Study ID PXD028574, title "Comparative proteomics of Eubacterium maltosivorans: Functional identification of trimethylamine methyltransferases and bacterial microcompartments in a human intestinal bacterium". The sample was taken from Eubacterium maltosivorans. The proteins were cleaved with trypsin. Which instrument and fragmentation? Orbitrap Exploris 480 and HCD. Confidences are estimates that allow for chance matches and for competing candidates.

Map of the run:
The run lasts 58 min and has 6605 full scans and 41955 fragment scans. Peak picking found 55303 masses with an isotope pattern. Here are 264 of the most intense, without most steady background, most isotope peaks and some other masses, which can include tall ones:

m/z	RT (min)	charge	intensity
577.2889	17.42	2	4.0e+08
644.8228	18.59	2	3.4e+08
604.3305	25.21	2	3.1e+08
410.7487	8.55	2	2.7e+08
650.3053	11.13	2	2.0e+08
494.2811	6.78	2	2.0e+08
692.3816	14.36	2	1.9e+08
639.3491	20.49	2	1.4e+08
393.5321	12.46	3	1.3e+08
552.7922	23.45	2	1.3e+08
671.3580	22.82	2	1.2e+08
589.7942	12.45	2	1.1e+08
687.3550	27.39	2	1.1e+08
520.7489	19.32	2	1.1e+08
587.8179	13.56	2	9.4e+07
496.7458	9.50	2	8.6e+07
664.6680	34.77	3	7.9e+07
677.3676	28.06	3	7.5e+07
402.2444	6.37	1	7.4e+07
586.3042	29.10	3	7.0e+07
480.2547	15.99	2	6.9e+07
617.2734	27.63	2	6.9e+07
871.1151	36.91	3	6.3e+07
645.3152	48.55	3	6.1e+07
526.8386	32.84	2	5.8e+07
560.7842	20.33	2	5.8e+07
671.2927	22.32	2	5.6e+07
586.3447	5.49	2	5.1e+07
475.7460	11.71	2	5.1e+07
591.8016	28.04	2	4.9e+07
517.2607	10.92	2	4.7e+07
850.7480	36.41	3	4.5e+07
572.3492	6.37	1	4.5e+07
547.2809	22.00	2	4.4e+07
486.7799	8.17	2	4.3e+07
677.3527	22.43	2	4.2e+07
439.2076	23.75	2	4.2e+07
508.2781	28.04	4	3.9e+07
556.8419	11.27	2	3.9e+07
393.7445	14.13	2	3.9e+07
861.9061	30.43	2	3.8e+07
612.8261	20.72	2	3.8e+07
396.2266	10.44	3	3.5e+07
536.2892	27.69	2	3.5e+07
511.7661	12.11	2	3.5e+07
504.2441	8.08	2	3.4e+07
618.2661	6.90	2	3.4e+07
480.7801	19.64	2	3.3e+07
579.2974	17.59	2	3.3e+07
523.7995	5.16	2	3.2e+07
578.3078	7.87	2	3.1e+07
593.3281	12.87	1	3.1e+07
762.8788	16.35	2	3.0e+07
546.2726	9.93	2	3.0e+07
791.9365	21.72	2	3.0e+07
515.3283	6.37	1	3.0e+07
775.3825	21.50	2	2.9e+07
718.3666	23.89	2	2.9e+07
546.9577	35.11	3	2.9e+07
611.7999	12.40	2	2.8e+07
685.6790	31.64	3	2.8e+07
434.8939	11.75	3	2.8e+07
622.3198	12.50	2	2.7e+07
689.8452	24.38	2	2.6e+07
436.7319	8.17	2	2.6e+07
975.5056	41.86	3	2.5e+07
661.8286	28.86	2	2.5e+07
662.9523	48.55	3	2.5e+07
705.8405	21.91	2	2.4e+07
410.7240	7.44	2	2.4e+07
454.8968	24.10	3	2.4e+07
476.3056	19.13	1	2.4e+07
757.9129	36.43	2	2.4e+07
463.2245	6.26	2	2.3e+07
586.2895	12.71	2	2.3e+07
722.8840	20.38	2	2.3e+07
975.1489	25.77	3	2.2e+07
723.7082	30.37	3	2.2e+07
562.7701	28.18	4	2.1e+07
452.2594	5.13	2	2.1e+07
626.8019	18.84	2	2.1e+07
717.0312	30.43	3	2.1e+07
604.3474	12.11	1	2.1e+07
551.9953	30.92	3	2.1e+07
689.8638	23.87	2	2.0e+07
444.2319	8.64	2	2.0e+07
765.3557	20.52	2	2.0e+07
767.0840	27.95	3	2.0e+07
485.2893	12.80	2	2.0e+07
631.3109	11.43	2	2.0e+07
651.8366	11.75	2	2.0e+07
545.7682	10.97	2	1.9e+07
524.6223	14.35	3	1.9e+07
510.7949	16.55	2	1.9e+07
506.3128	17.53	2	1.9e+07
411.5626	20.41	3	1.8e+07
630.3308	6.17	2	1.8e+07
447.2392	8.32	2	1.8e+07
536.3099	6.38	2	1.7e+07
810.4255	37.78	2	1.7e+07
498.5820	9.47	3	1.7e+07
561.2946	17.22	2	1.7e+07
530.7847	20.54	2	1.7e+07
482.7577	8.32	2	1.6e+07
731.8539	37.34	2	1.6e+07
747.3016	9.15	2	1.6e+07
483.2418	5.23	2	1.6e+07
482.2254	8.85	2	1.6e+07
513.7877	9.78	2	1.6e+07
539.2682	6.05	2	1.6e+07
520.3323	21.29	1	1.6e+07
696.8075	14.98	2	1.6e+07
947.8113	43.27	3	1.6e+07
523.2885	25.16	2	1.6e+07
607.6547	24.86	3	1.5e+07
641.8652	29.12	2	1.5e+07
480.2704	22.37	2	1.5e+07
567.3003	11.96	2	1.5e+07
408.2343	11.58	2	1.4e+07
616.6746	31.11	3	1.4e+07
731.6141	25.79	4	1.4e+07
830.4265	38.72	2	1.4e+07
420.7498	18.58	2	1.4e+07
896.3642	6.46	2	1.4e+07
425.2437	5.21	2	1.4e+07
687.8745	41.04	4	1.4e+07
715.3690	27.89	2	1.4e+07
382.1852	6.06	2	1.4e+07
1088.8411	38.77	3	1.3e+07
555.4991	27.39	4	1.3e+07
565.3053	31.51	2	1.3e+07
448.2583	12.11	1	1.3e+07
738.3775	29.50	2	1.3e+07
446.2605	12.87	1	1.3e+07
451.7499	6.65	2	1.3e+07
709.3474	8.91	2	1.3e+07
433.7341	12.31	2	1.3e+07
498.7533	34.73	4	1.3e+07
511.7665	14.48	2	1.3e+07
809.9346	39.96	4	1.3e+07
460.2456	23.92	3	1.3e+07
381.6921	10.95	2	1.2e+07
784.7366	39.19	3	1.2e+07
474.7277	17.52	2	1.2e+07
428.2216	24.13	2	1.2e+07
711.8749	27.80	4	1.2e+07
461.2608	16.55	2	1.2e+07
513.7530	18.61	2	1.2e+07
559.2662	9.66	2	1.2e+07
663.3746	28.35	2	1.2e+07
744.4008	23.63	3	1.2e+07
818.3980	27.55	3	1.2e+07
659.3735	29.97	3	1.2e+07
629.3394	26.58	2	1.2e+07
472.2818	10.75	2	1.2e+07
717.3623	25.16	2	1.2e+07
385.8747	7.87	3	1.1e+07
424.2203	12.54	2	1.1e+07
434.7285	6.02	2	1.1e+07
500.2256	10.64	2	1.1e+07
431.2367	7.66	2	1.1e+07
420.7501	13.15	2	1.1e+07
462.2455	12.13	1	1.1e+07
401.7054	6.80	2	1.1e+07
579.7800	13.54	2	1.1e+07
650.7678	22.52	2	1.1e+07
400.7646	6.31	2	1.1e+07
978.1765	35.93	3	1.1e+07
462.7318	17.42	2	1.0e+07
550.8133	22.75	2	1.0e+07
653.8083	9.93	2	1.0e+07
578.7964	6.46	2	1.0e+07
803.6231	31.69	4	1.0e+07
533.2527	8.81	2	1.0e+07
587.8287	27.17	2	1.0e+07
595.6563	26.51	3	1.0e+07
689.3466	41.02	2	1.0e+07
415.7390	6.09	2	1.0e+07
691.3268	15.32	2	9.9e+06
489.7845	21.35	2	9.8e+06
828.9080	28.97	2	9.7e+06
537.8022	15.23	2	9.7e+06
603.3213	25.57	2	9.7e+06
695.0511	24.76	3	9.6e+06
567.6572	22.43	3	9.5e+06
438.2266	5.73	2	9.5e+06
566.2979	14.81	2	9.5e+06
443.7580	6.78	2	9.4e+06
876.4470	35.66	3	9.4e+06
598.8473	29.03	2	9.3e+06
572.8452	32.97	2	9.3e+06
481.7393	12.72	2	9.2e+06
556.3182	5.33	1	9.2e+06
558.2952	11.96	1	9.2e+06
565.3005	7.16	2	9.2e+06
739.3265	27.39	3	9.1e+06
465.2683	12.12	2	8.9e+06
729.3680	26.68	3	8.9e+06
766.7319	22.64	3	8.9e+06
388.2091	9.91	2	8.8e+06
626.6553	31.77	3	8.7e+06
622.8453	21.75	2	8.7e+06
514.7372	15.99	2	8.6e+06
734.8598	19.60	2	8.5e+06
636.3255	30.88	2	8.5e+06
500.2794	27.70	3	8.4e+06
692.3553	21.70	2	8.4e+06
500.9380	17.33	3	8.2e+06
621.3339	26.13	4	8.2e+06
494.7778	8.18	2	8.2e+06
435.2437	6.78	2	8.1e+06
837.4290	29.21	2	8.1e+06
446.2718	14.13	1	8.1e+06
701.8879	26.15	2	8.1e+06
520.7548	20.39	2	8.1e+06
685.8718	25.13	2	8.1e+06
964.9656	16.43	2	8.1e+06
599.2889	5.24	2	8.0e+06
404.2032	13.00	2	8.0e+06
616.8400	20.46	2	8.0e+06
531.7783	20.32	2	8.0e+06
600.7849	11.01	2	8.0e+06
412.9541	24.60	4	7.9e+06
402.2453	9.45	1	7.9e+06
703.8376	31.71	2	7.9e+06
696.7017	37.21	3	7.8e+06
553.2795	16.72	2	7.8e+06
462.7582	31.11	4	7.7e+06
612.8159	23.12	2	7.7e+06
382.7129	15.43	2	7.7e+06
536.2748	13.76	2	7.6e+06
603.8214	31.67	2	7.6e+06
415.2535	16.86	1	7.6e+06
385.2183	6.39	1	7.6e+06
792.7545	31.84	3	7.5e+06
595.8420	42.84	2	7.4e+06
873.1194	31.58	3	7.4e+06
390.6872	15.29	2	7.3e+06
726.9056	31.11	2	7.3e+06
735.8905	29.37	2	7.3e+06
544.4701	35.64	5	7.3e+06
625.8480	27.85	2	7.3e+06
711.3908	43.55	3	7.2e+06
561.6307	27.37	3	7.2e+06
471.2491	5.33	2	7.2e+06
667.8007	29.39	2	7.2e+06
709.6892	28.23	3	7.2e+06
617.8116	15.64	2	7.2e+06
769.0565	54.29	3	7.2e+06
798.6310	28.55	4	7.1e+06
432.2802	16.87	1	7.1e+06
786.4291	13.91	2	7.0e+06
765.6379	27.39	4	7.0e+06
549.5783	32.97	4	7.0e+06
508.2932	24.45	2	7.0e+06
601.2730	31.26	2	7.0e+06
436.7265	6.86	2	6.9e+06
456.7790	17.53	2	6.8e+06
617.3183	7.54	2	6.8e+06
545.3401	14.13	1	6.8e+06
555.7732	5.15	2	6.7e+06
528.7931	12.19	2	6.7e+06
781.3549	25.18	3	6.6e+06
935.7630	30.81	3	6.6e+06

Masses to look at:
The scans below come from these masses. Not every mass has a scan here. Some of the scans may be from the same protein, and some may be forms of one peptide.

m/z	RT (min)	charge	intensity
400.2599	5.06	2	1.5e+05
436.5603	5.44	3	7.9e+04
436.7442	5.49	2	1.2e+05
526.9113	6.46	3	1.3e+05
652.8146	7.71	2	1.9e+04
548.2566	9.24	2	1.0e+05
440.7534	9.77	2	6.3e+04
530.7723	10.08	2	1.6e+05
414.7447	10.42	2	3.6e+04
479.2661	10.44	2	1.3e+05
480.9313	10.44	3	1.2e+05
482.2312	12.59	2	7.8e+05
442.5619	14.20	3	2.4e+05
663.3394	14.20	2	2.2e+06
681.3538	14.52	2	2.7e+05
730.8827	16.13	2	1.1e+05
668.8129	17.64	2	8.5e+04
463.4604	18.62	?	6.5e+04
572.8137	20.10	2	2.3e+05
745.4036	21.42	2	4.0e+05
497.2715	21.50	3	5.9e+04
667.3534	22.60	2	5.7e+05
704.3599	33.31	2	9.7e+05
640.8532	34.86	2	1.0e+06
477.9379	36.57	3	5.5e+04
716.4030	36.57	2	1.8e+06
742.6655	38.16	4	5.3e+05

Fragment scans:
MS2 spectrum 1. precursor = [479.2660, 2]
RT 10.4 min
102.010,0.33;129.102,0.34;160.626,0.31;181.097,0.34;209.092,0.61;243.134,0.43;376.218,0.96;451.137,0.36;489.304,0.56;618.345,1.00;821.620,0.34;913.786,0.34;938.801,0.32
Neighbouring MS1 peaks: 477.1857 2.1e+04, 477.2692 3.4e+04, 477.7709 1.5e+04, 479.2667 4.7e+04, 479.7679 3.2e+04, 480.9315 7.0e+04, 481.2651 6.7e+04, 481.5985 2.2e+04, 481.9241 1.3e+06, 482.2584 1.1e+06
Marked peaks: 129.102 is y1-H2O, 209.092 is b2-H2O, 243.134 is int(IE), 376.218 is y4, 489.304 is y5, 618.345 is y6
Best hit: EPIEIAASK
Reliability: 90%

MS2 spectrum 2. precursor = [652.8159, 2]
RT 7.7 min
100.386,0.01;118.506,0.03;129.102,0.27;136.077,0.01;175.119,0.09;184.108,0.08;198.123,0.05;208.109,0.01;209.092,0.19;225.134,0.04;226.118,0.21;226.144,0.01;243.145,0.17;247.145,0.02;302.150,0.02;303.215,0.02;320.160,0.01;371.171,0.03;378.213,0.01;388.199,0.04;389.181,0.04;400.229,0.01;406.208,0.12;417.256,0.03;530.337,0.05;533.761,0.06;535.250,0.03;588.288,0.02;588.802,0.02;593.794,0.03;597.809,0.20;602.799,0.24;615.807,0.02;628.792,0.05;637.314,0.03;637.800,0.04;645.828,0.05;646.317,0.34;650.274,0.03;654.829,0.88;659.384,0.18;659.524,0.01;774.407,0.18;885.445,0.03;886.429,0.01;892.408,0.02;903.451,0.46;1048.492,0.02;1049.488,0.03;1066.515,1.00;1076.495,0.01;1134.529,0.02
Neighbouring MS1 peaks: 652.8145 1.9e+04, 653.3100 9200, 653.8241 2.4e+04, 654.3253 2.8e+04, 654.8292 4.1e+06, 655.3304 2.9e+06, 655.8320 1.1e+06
Marked peaks: no assignments
Best hit: no reliable match

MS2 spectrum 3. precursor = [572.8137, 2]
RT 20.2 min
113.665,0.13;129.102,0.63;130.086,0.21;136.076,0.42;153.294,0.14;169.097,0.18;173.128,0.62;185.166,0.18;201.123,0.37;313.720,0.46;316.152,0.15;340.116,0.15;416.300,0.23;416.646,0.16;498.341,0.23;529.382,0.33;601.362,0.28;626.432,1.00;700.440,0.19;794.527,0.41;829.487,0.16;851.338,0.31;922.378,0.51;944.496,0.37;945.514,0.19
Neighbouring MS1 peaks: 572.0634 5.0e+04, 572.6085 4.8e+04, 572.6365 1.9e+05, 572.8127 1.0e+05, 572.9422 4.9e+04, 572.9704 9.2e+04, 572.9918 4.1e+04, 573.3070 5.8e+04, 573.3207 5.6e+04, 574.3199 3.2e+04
Marked peaks: 129.102 is y1-H2O, 130.086 is y1-NH3, 173.128 is a2, 201.123 is b2, 316.152 is b3, 601.362 is y6, 700.440 is y7, 829.487 is y8, 944.496 is y9
Best hit: SLDEVAAIAQK
Reliability: 90%

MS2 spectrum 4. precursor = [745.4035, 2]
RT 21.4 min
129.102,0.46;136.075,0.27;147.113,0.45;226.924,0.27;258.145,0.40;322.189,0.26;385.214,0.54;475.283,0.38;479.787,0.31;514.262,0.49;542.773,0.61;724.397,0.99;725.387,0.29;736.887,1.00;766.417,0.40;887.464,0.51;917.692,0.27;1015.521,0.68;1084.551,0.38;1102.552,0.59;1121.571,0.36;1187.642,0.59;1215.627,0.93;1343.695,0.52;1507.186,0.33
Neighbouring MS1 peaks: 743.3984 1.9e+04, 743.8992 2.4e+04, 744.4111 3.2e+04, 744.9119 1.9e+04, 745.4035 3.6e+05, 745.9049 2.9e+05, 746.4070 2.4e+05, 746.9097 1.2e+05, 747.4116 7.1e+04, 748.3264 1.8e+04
Marked peaks: 129.102 is y1-H2O, 136.075 is Imm-Y, 147.113 is y1, 258.145 is y2-NH3, 385.214 is b3, 475.283 is y4, 514.262 is b4, 542.773 is b9-H2O²⁺, 724.397 is b6, 736.887 is precursor-NH3²⁺, 766.417 is y6, 887.464 is b7, 1015.521 is b8, 1084.551 is b9-H2O, 1102.552 is b9, 1187.642 is a10, 1215.627 is b10, 1343.695 is b11
Best hit: RIDEPLYQSLQK
Reliability: 99%

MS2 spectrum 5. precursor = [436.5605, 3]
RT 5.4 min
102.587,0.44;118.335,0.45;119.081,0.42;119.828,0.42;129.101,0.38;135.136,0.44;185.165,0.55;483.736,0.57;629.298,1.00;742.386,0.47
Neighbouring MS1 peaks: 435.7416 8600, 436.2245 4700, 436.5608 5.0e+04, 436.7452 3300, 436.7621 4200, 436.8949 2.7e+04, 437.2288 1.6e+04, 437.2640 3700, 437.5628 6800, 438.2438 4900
Marked peaks: 185.165 is a2, 483.736 is y8²⁺, 629.298 is y5, 742.386 is y6
Best hit: IVESHITDHTR
Reliability: 90%

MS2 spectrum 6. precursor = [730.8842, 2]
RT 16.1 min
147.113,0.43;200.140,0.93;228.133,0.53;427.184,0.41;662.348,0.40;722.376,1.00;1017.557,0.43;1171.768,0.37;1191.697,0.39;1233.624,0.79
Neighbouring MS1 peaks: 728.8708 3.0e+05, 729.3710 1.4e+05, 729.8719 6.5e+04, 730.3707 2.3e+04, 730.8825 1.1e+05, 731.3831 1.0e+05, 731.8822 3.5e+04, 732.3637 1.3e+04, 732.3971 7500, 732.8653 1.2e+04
Marked peaks: 147.113 is y1, 200.140 is a2, 228.133 is b2, 427.184 is b4-NH3, 662.348 is y6, 722.376 is precursor-NH3²⁺, 1017.557 is y9, 1233.624 is y11
Best hit: QVSEIEINQSSVK
Reliability: 90%

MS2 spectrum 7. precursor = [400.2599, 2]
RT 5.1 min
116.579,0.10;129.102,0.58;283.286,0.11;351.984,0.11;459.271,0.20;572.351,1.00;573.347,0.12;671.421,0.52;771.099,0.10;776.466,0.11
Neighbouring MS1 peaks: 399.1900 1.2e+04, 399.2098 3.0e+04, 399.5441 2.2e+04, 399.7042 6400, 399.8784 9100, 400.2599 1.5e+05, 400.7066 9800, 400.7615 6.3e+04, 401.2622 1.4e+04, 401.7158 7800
Marked peaks: 459.271 is y4, 572.351 is y5, 671.421 is y6
Best hit: KVIINGR
Reliability: 99%

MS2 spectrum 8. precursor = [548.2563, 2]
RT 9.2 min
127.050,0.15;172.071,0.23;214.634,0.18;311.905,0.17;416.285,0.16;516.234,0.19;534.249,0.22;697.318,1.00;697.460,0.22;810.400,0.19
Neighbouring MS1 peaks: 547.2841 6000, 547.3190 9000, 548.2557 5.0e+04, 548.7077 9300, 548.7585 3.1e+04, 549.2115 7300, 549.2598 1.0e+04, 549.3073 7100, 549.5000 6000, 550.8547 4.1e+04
Marked peaks: 172.071 is b2, 516.234 is y4-H2O, 534.249 is y4, 697.318 is y5, 810.400 is y6
Best hit: GNNLYETER
Reliability: 99%

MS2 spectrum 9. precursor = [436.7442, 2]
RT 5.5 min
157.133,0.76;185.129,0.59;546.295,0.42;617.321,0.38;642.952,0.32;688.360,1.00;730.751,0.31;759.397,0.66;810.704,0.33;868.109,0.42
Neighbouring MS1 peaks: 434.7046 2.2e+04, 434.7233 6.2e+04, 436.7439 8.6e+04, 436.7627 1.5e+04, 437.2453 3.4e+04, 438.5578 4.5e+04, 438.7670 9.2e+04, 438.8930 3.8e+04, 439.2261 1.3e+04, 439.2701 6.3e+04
Marked peaks: 157.133 is a2, 185.129 is b2, 546.295 is y6, 617.321 is y7, 688.360 is y8, 759.397 is y9
Best hit: IAAAAAAEGK
Reliability: 90%

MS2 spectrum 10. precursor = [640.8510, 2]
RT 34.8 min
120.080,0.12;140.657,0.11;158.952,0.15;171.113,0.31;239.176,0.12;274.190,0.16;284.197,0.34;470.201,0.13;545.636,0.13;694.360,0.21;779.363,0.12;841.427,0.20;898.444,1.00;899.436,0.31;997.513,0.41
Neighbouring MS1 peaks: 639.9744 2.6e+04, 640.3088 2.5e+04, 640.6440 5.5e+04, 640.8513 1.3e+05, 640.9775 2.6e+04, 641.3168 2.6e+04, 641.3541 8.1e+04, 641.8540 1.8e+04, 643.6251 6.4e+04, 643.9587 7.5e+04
Marked peaks: 120.080 is Imm-F, 171.113 is b2, 274.190 is y2, 284.197 is b3, 694.360 is y6, 841.427 is y7, 898.444 is y8, 997.513 is y9
Best hit: VALVGFGTFDVR
Reliability: 99%

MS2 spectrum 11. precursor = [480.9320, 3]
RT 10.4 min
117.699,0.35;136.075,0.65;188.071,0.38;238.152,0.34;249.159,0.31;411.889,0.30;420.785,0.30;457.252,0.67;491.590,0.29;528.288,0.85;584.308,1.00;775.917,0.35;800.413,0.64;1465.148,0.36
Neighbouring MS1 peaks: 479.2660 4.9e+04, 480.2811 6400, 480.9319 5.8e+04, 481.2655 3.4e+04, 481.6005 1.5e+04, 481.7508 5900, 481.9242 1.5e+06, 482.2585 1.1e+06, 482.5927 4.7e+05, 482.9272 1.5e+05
Marked peaks: 457.252 is y4, 528.288 is y5, 800.413 is b7
Best hit: KVVTQEDIANAPR
Reliability: 90%

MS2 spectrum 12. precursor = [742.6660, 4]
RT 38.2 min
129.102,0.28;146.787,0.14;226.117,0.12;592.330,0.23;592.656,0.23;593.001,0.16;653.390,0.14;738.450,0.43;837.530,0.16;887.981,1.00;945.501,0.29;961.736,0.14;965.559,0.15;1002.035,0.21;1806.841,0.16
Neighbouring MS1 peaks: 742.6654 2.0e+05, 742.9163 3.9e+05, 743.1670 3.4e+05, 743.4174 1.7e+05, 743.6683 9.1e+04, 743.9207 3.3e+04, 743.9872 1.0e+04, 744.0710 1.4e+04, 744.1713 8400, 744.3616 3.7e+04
Marked peaks: 129.102 is y1-H2O, 226.117 is int(PQ), 592.330 is y15³⁺, 738.450 is b8, 837.530 is b9, 887.981 is y15²⁺, 945.501 is y16²⁺, 965.559 is b10, 1002.035 is y17²⁺
Best hit: ALKPAGTVVQLDPQESADFLLEKLKEK
Reliability: 60%
Alternatives: something unlisted (40%)

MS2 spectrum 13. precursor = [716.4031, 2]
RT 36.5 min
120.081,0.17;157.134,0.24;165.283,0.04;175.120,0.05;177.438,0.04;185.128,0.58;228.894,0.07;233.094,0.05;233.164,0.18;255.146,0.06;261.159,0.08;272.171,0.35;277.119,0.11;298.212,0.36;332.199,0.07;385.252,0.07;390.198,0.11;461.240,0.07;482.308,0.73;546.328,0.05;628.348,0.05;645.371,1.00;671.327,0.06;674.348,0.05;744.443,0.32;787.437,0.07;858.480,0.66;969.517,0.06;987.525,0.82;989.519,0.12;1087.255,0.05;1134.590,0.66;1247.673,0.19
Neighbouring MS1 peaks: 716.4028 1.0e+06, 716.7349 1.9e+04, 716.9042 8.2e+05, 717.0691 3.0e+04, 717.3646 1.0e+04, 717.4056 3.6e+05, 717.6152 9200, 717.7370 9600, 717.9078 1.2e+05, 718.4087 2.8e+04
Marked peaks: 120.081 is Imm-F, 157.134 is a2, 175.120 is y1, 185.128 is b2, 233.164 is int(LF-CO), 255.146 is y2-NH3, 261.159 is int(LF), 272.171 is y2, 277.119 is int(FE), 298.212 is b3, 332.199 is int(ALF), 385.252 is y3, 461.240 is int(ALFE), 482.308 is y4, 628.348 is y5-NH3, 645.371 is y5, 744.443 is y6, 787.437 is b7, 858.480 is y7, 969.517 is y8-H2O, 987.525 is y8, 1134.590 is y9, 1247.673 is y10
Best hit: LALFENVYPIPR
Reliability: 99%

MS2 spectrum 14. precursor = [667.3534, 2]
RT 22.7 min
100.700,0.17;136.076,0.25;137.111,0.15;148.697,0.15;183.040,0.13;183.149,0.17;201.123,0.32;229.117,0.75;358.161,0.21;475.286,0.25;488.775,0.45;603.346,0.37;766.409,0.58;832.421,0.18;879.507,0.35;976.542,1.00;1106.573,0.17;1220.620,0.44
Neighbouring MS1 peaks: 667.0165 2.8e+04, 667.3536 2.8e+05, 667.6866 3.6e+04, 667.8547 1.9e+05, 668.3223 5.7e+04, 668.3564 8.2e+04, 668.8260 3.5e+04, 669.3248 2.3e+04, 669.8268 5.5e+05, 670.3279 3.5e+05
Compared with scan 4, the neutral mass is about 156.10 Da lighter. Shared peaks include scan 4's y4 and y6. Moved by the same mass: scan 4's b3 to 229.117 (b2 here), b4 to 358.161 (b3 here).
Marked peaks: 136.076 is Imm-Y, 201.123 is a2, 229.117 is b2, 358.161 is b3, 475.286 is y4, 488.775 is y8²⁺, 603.346 is y5, 766.409 is y6, 879.507 is y7, 976.542 is y8, 1220.620 is y10
Best hit: IDEPLYQSLQK
Reliability: 99%

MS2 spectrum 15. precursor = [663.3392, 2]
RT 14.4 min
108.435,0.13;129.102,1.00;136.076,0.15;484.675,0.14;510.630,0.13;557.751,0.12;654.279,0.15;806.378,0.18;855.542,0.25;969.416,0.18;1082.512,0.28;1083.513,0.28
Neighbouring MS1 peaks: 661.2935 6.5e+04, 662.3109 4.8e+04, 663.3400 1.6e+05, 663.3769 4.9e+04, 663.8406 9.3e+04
Marked peaks: 136.076 is Imm-Y, 806.378 is b7, 969.416 is b8, 1082.512 is b9, 1083.513 is b9 13C
Best hit: KQEEGYAYIKP
Reliability: 90%

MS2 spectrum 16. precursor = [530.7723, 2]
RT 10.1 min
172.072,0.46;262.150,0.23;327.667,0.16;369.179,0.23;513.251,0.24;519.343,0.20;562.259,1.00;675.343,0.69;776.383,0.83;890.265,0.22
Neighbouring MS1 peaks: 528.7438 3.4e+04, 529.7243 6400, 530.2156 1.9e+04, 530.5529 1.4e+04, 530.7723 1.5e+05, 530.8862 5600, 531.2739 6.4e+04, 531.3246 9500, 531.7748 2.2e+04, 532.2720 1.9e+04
Marked peaks: 172.072 is b2, 262.150 is y2, 369.179 is b4-NH3, 562.259 is y5, 675.343 is y6, 776.383 is y7
Best hit: GNLTIGNESR
Reliability: 99%

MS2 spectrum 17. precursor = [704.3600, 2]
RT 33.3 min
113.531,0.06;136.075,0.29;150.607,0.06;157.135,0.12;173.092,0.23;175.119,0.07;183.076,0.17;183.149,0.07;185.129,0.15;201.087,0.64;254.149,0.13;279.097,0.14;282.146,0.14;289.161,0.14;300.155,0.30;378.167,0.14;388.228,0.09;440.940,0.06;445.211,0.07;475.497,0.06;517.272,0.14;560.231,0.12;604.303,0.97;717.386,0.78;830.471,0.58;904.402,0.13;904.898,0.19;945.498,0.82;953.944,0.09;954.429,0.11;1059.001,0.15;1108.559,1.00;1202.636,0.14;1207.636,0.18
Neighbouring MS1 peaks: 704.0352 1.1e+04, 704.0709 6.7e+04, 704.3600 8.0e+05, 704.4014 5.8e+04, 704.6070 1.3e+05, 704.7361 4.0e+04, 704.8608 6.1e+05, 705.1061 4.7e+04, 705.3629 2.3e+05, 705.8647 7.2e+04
Marked peaks: 136.075 is Imm-Y, 173.092 is a2, 175.119 is y1, 183.076 is b2-H2O, 201.087 is b2, 279.097 is int(YD), 282.146 is b3-H2O, 289.161 is y2, 300.155 is b3, 378.167 is int(VYD), 388.228 is y3, 445.211 is b4-H2O, 517.272 is y4, 560.231 is b5-H2O, 604.303 is y5, 717.386 is y6, 830.471 is y7, 945.498 is y8, 1108.559 is y9, 1207.636 is y10
Best hit: EAVYDLLSEVNR
Reliability: 99%

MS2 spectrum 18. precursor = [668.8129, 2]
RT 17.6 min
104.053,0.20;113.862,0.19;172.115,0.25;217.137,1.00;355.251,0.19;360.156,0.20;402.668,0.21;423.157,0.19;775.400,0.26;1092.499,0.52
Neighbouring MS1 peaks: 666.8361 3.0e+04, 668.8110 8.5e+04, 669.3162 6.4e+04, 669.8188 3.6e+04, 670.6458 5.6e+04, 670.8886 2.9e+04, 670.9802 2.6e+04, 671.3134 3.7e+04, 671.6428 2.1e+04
Marked peaks: 104.053 is Imm-M, 217.137 is a2, 360.156 is b3, 775.400 is y8, 1092.499 is y11
Best hit: MIDMANAEVGSAK
Reliability: 90%

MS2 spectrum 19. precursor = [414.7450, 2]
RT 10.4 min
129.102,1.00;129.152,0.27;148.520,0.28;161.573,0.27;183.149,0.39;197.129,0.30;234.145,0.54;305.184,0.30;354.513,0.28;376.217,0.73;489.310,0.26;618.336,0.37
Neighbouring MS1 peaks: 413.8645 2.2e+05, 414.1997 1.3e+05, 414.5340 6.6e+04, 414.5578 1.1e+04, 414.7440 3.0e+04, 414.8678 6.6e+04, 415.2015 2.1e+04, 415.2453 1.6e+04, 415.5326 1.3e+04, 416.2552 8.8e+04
Against scan 1, the neutral mass is about 129.04 Da lighter. The two peak together, so the shorter may have broken off the longer in the ion source. The peaks in common include scan 1's y4, y5 and y6.
Marked peaks: 129.102 is y1-H2O, 183.149 is a2, 234.145 is y2, 305.184 is y3, 376.217 is y4, 489.310 is y5, 618.336 is y6
Best hit: PIEIAASK
Reliability: 99%

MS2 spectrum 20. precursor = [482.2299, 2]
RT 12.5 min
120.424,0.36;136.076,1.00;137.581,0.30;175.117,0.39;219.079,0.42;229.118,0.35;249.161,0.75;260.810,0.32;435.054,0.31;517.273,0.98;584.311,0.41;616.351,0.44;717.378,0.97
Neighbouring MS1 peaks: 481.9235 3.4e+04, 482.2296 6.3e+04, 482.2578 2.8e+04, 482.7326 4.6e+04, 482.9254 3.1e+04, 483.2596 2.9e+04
Marked peaks: 175.117 is y1, 219.079 is a2, 517.273 is y4, 616.351 is y5, 717.378 is y6
Best hit: DMTVINDR
Reliability: 98%

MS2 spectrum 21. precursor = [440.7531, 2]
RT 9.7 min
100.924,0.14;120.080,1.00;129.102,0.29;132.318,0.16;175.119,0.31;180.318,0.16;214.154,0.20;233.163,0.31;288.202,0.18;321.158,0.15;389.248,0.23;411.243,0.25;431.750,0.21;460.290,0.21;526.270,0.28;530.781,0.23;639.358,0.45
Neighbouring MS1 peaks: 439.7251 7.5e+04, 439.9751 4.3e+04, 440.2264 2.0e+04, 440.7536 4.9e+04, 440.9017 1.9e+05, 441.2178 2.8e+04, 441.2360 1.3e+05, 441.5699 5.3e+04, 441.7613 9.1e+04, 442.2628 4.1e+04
Marked peaks: 175.119 is y1, 214.154 is a2, 411.243 is y3, 431.750 is precursor-H2O²⁺, 526.270 is y4, 639.358 is y5
Best hit: QILDVHR
Reliability: 98%

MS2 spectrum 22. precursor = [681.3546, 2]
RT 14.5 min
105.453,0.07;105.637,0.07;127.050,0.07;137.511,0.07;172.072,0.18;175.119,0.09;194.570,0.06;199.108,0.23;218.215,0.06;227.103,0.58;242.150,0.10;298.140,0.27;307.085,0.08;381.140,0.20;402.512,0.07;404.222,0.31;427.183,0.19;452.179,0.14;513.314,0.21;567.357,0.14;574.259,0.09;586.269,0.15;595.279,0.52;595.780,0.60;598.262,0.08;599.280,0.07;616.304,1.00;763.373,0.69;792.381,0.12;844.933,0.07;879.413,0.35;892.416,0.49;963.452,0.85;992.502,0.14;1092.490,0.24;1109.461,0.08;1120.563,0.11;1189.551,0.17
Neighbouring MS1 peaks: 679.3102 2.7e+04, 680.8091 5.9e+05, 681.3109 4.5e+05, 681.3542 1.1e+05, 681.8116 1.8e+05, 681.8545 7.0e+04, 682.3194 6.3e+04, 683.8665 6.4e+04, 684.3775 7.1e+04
Marked peaks: 175.119 is y1, 242.150 is b3, 404.222 is y3, 792.381 is y7, 879.413 is y8, 992.502 is y9, 1120.563 is y10
Best hit: AGIQLSATDTQTR
Reliability: 90%

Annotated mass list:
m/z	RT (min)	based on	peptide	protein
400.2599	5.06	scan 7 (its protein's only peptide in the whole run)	KVIINGR	rnj (rests on one peptide)
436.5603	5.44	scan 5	IVESHITDHTR	cobI
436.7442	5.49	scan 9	IAAAAAAEGK	Glycerol kinase (A0A4P9C7Q7)
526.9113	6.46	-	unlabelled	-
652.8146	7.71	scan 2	unlabelled	-
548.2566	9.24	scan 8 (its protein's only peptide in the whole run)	GNNLYETER	Fe-S-containing hydro-lyase (A0A4P9C4B8) (rests on one peptide)
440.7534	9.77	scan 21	QILDVHR	cobI
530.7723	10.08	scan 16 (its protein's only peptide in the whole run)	GNLTIGNESR	Trimethylamine methyltransferase (A0A4P9C9K3) (rests on one peptide)
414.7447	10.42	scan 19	PIEIAASK	HU family DNA-binding protein (A0A4P9C9X5)
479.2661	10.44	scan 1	EPIEIAASK	HU family DNA-binding protein (A0A4P9C9X5)
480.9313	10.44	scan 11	KVVTQEDIANAPR	Glycerol kinase (A0A4P9C7Q7)
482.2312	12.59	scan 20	DMTVINDR	FprA family A-type flavoprotein (A0A4P9C5U6)
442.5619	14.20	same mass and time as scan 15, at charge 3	KQEEGYAYIKP	Uncharacterized protein (A0A4P9CD32)
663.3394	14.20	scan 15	KQEEGYAYIKP	Uncharacterized protein (A0A4P9CD32)
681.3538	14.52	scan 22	AGIQLSATDTQTR	proA
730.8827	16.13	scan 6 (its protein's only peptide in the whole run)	QVSEIEINQSSVK	ftsH (rests on one peptide)
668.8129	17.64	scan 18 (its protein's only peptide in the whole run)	MIDMANAEVGSAK	Thymidine kinase (A0A4P9CBW5) (rests on one peptide)
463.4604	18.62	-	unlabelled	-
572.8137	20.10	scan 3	SLDEVAAIAQK	Glycerol kinase (A0A4P9C7Q7)
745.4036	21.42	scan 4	RIDEPLYQSLQK	Uncharacterized protein (A0A4P9CD32)
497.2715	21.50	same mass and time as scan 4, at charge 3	RIDEPLYQSLQK	Uncharacterized protein (A0A4P9CD32)
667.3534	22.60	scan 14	IDEPLYQSLQK	Uncharacterized protein (A0A4P9CD32)
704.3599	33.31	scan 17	EAVYDLLSEVNR	Glutamate dehydrogenase (A0A4P9CEG8)
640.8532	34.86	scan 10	VALVGFGTFDVR	HU family DNA-binding protein (A0A4P9C9X5)
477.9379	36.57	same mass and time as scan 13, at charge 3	LALFENVYPIPR	FprA family A-type flavoprotein (A0A4P9C5U6)
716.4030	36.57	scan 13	LALFENVYPIPR	FprA family A-type flavoprotein (A0A4P9C5U6)
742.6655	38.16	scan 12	ALKPAGTVVQLDPQESADFLLEKLKEK (uncertain)	Electron transfer flavoprotein small subunit (A0A4P9CAI9), if the peptide is right

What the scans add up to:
- Scans 1, 10 and 19: 3 peptides of HU family DNA-binding protein (CPZ25_009200, A0A4P9C9X5). These scans cover residues 42-53 and 67-75 of its 91 residues.
- Scans 3, 9 and 11: 3 peptides of Glycerol kinase (CPZ25_008805, A0A4P9C7Q7). These scans cover residues 131-143 and 161-181 of its 332 residues.
- Scans 4, 14 and 15: 3 peptides of Uncharacterized protein (CPZ25_000150, A0A4P9CD32). These scans cover residues 38-49 and 91-101 of its 101 residues.
- Scans 5 and 21: 2 peptides of Precorrin-2 C(20)-methyltransferase (cobI, A0A4P9CBA9). These scans cover residues 48-58 and 166-172 of its 240 residues.
- Scans 13 and 20: 2 peptides of FprA family A-type flavoprotein (CPZ25_000960, A0A4P9C5U6). These scans cover residues 21-32 and 369-376 of its 407 residues.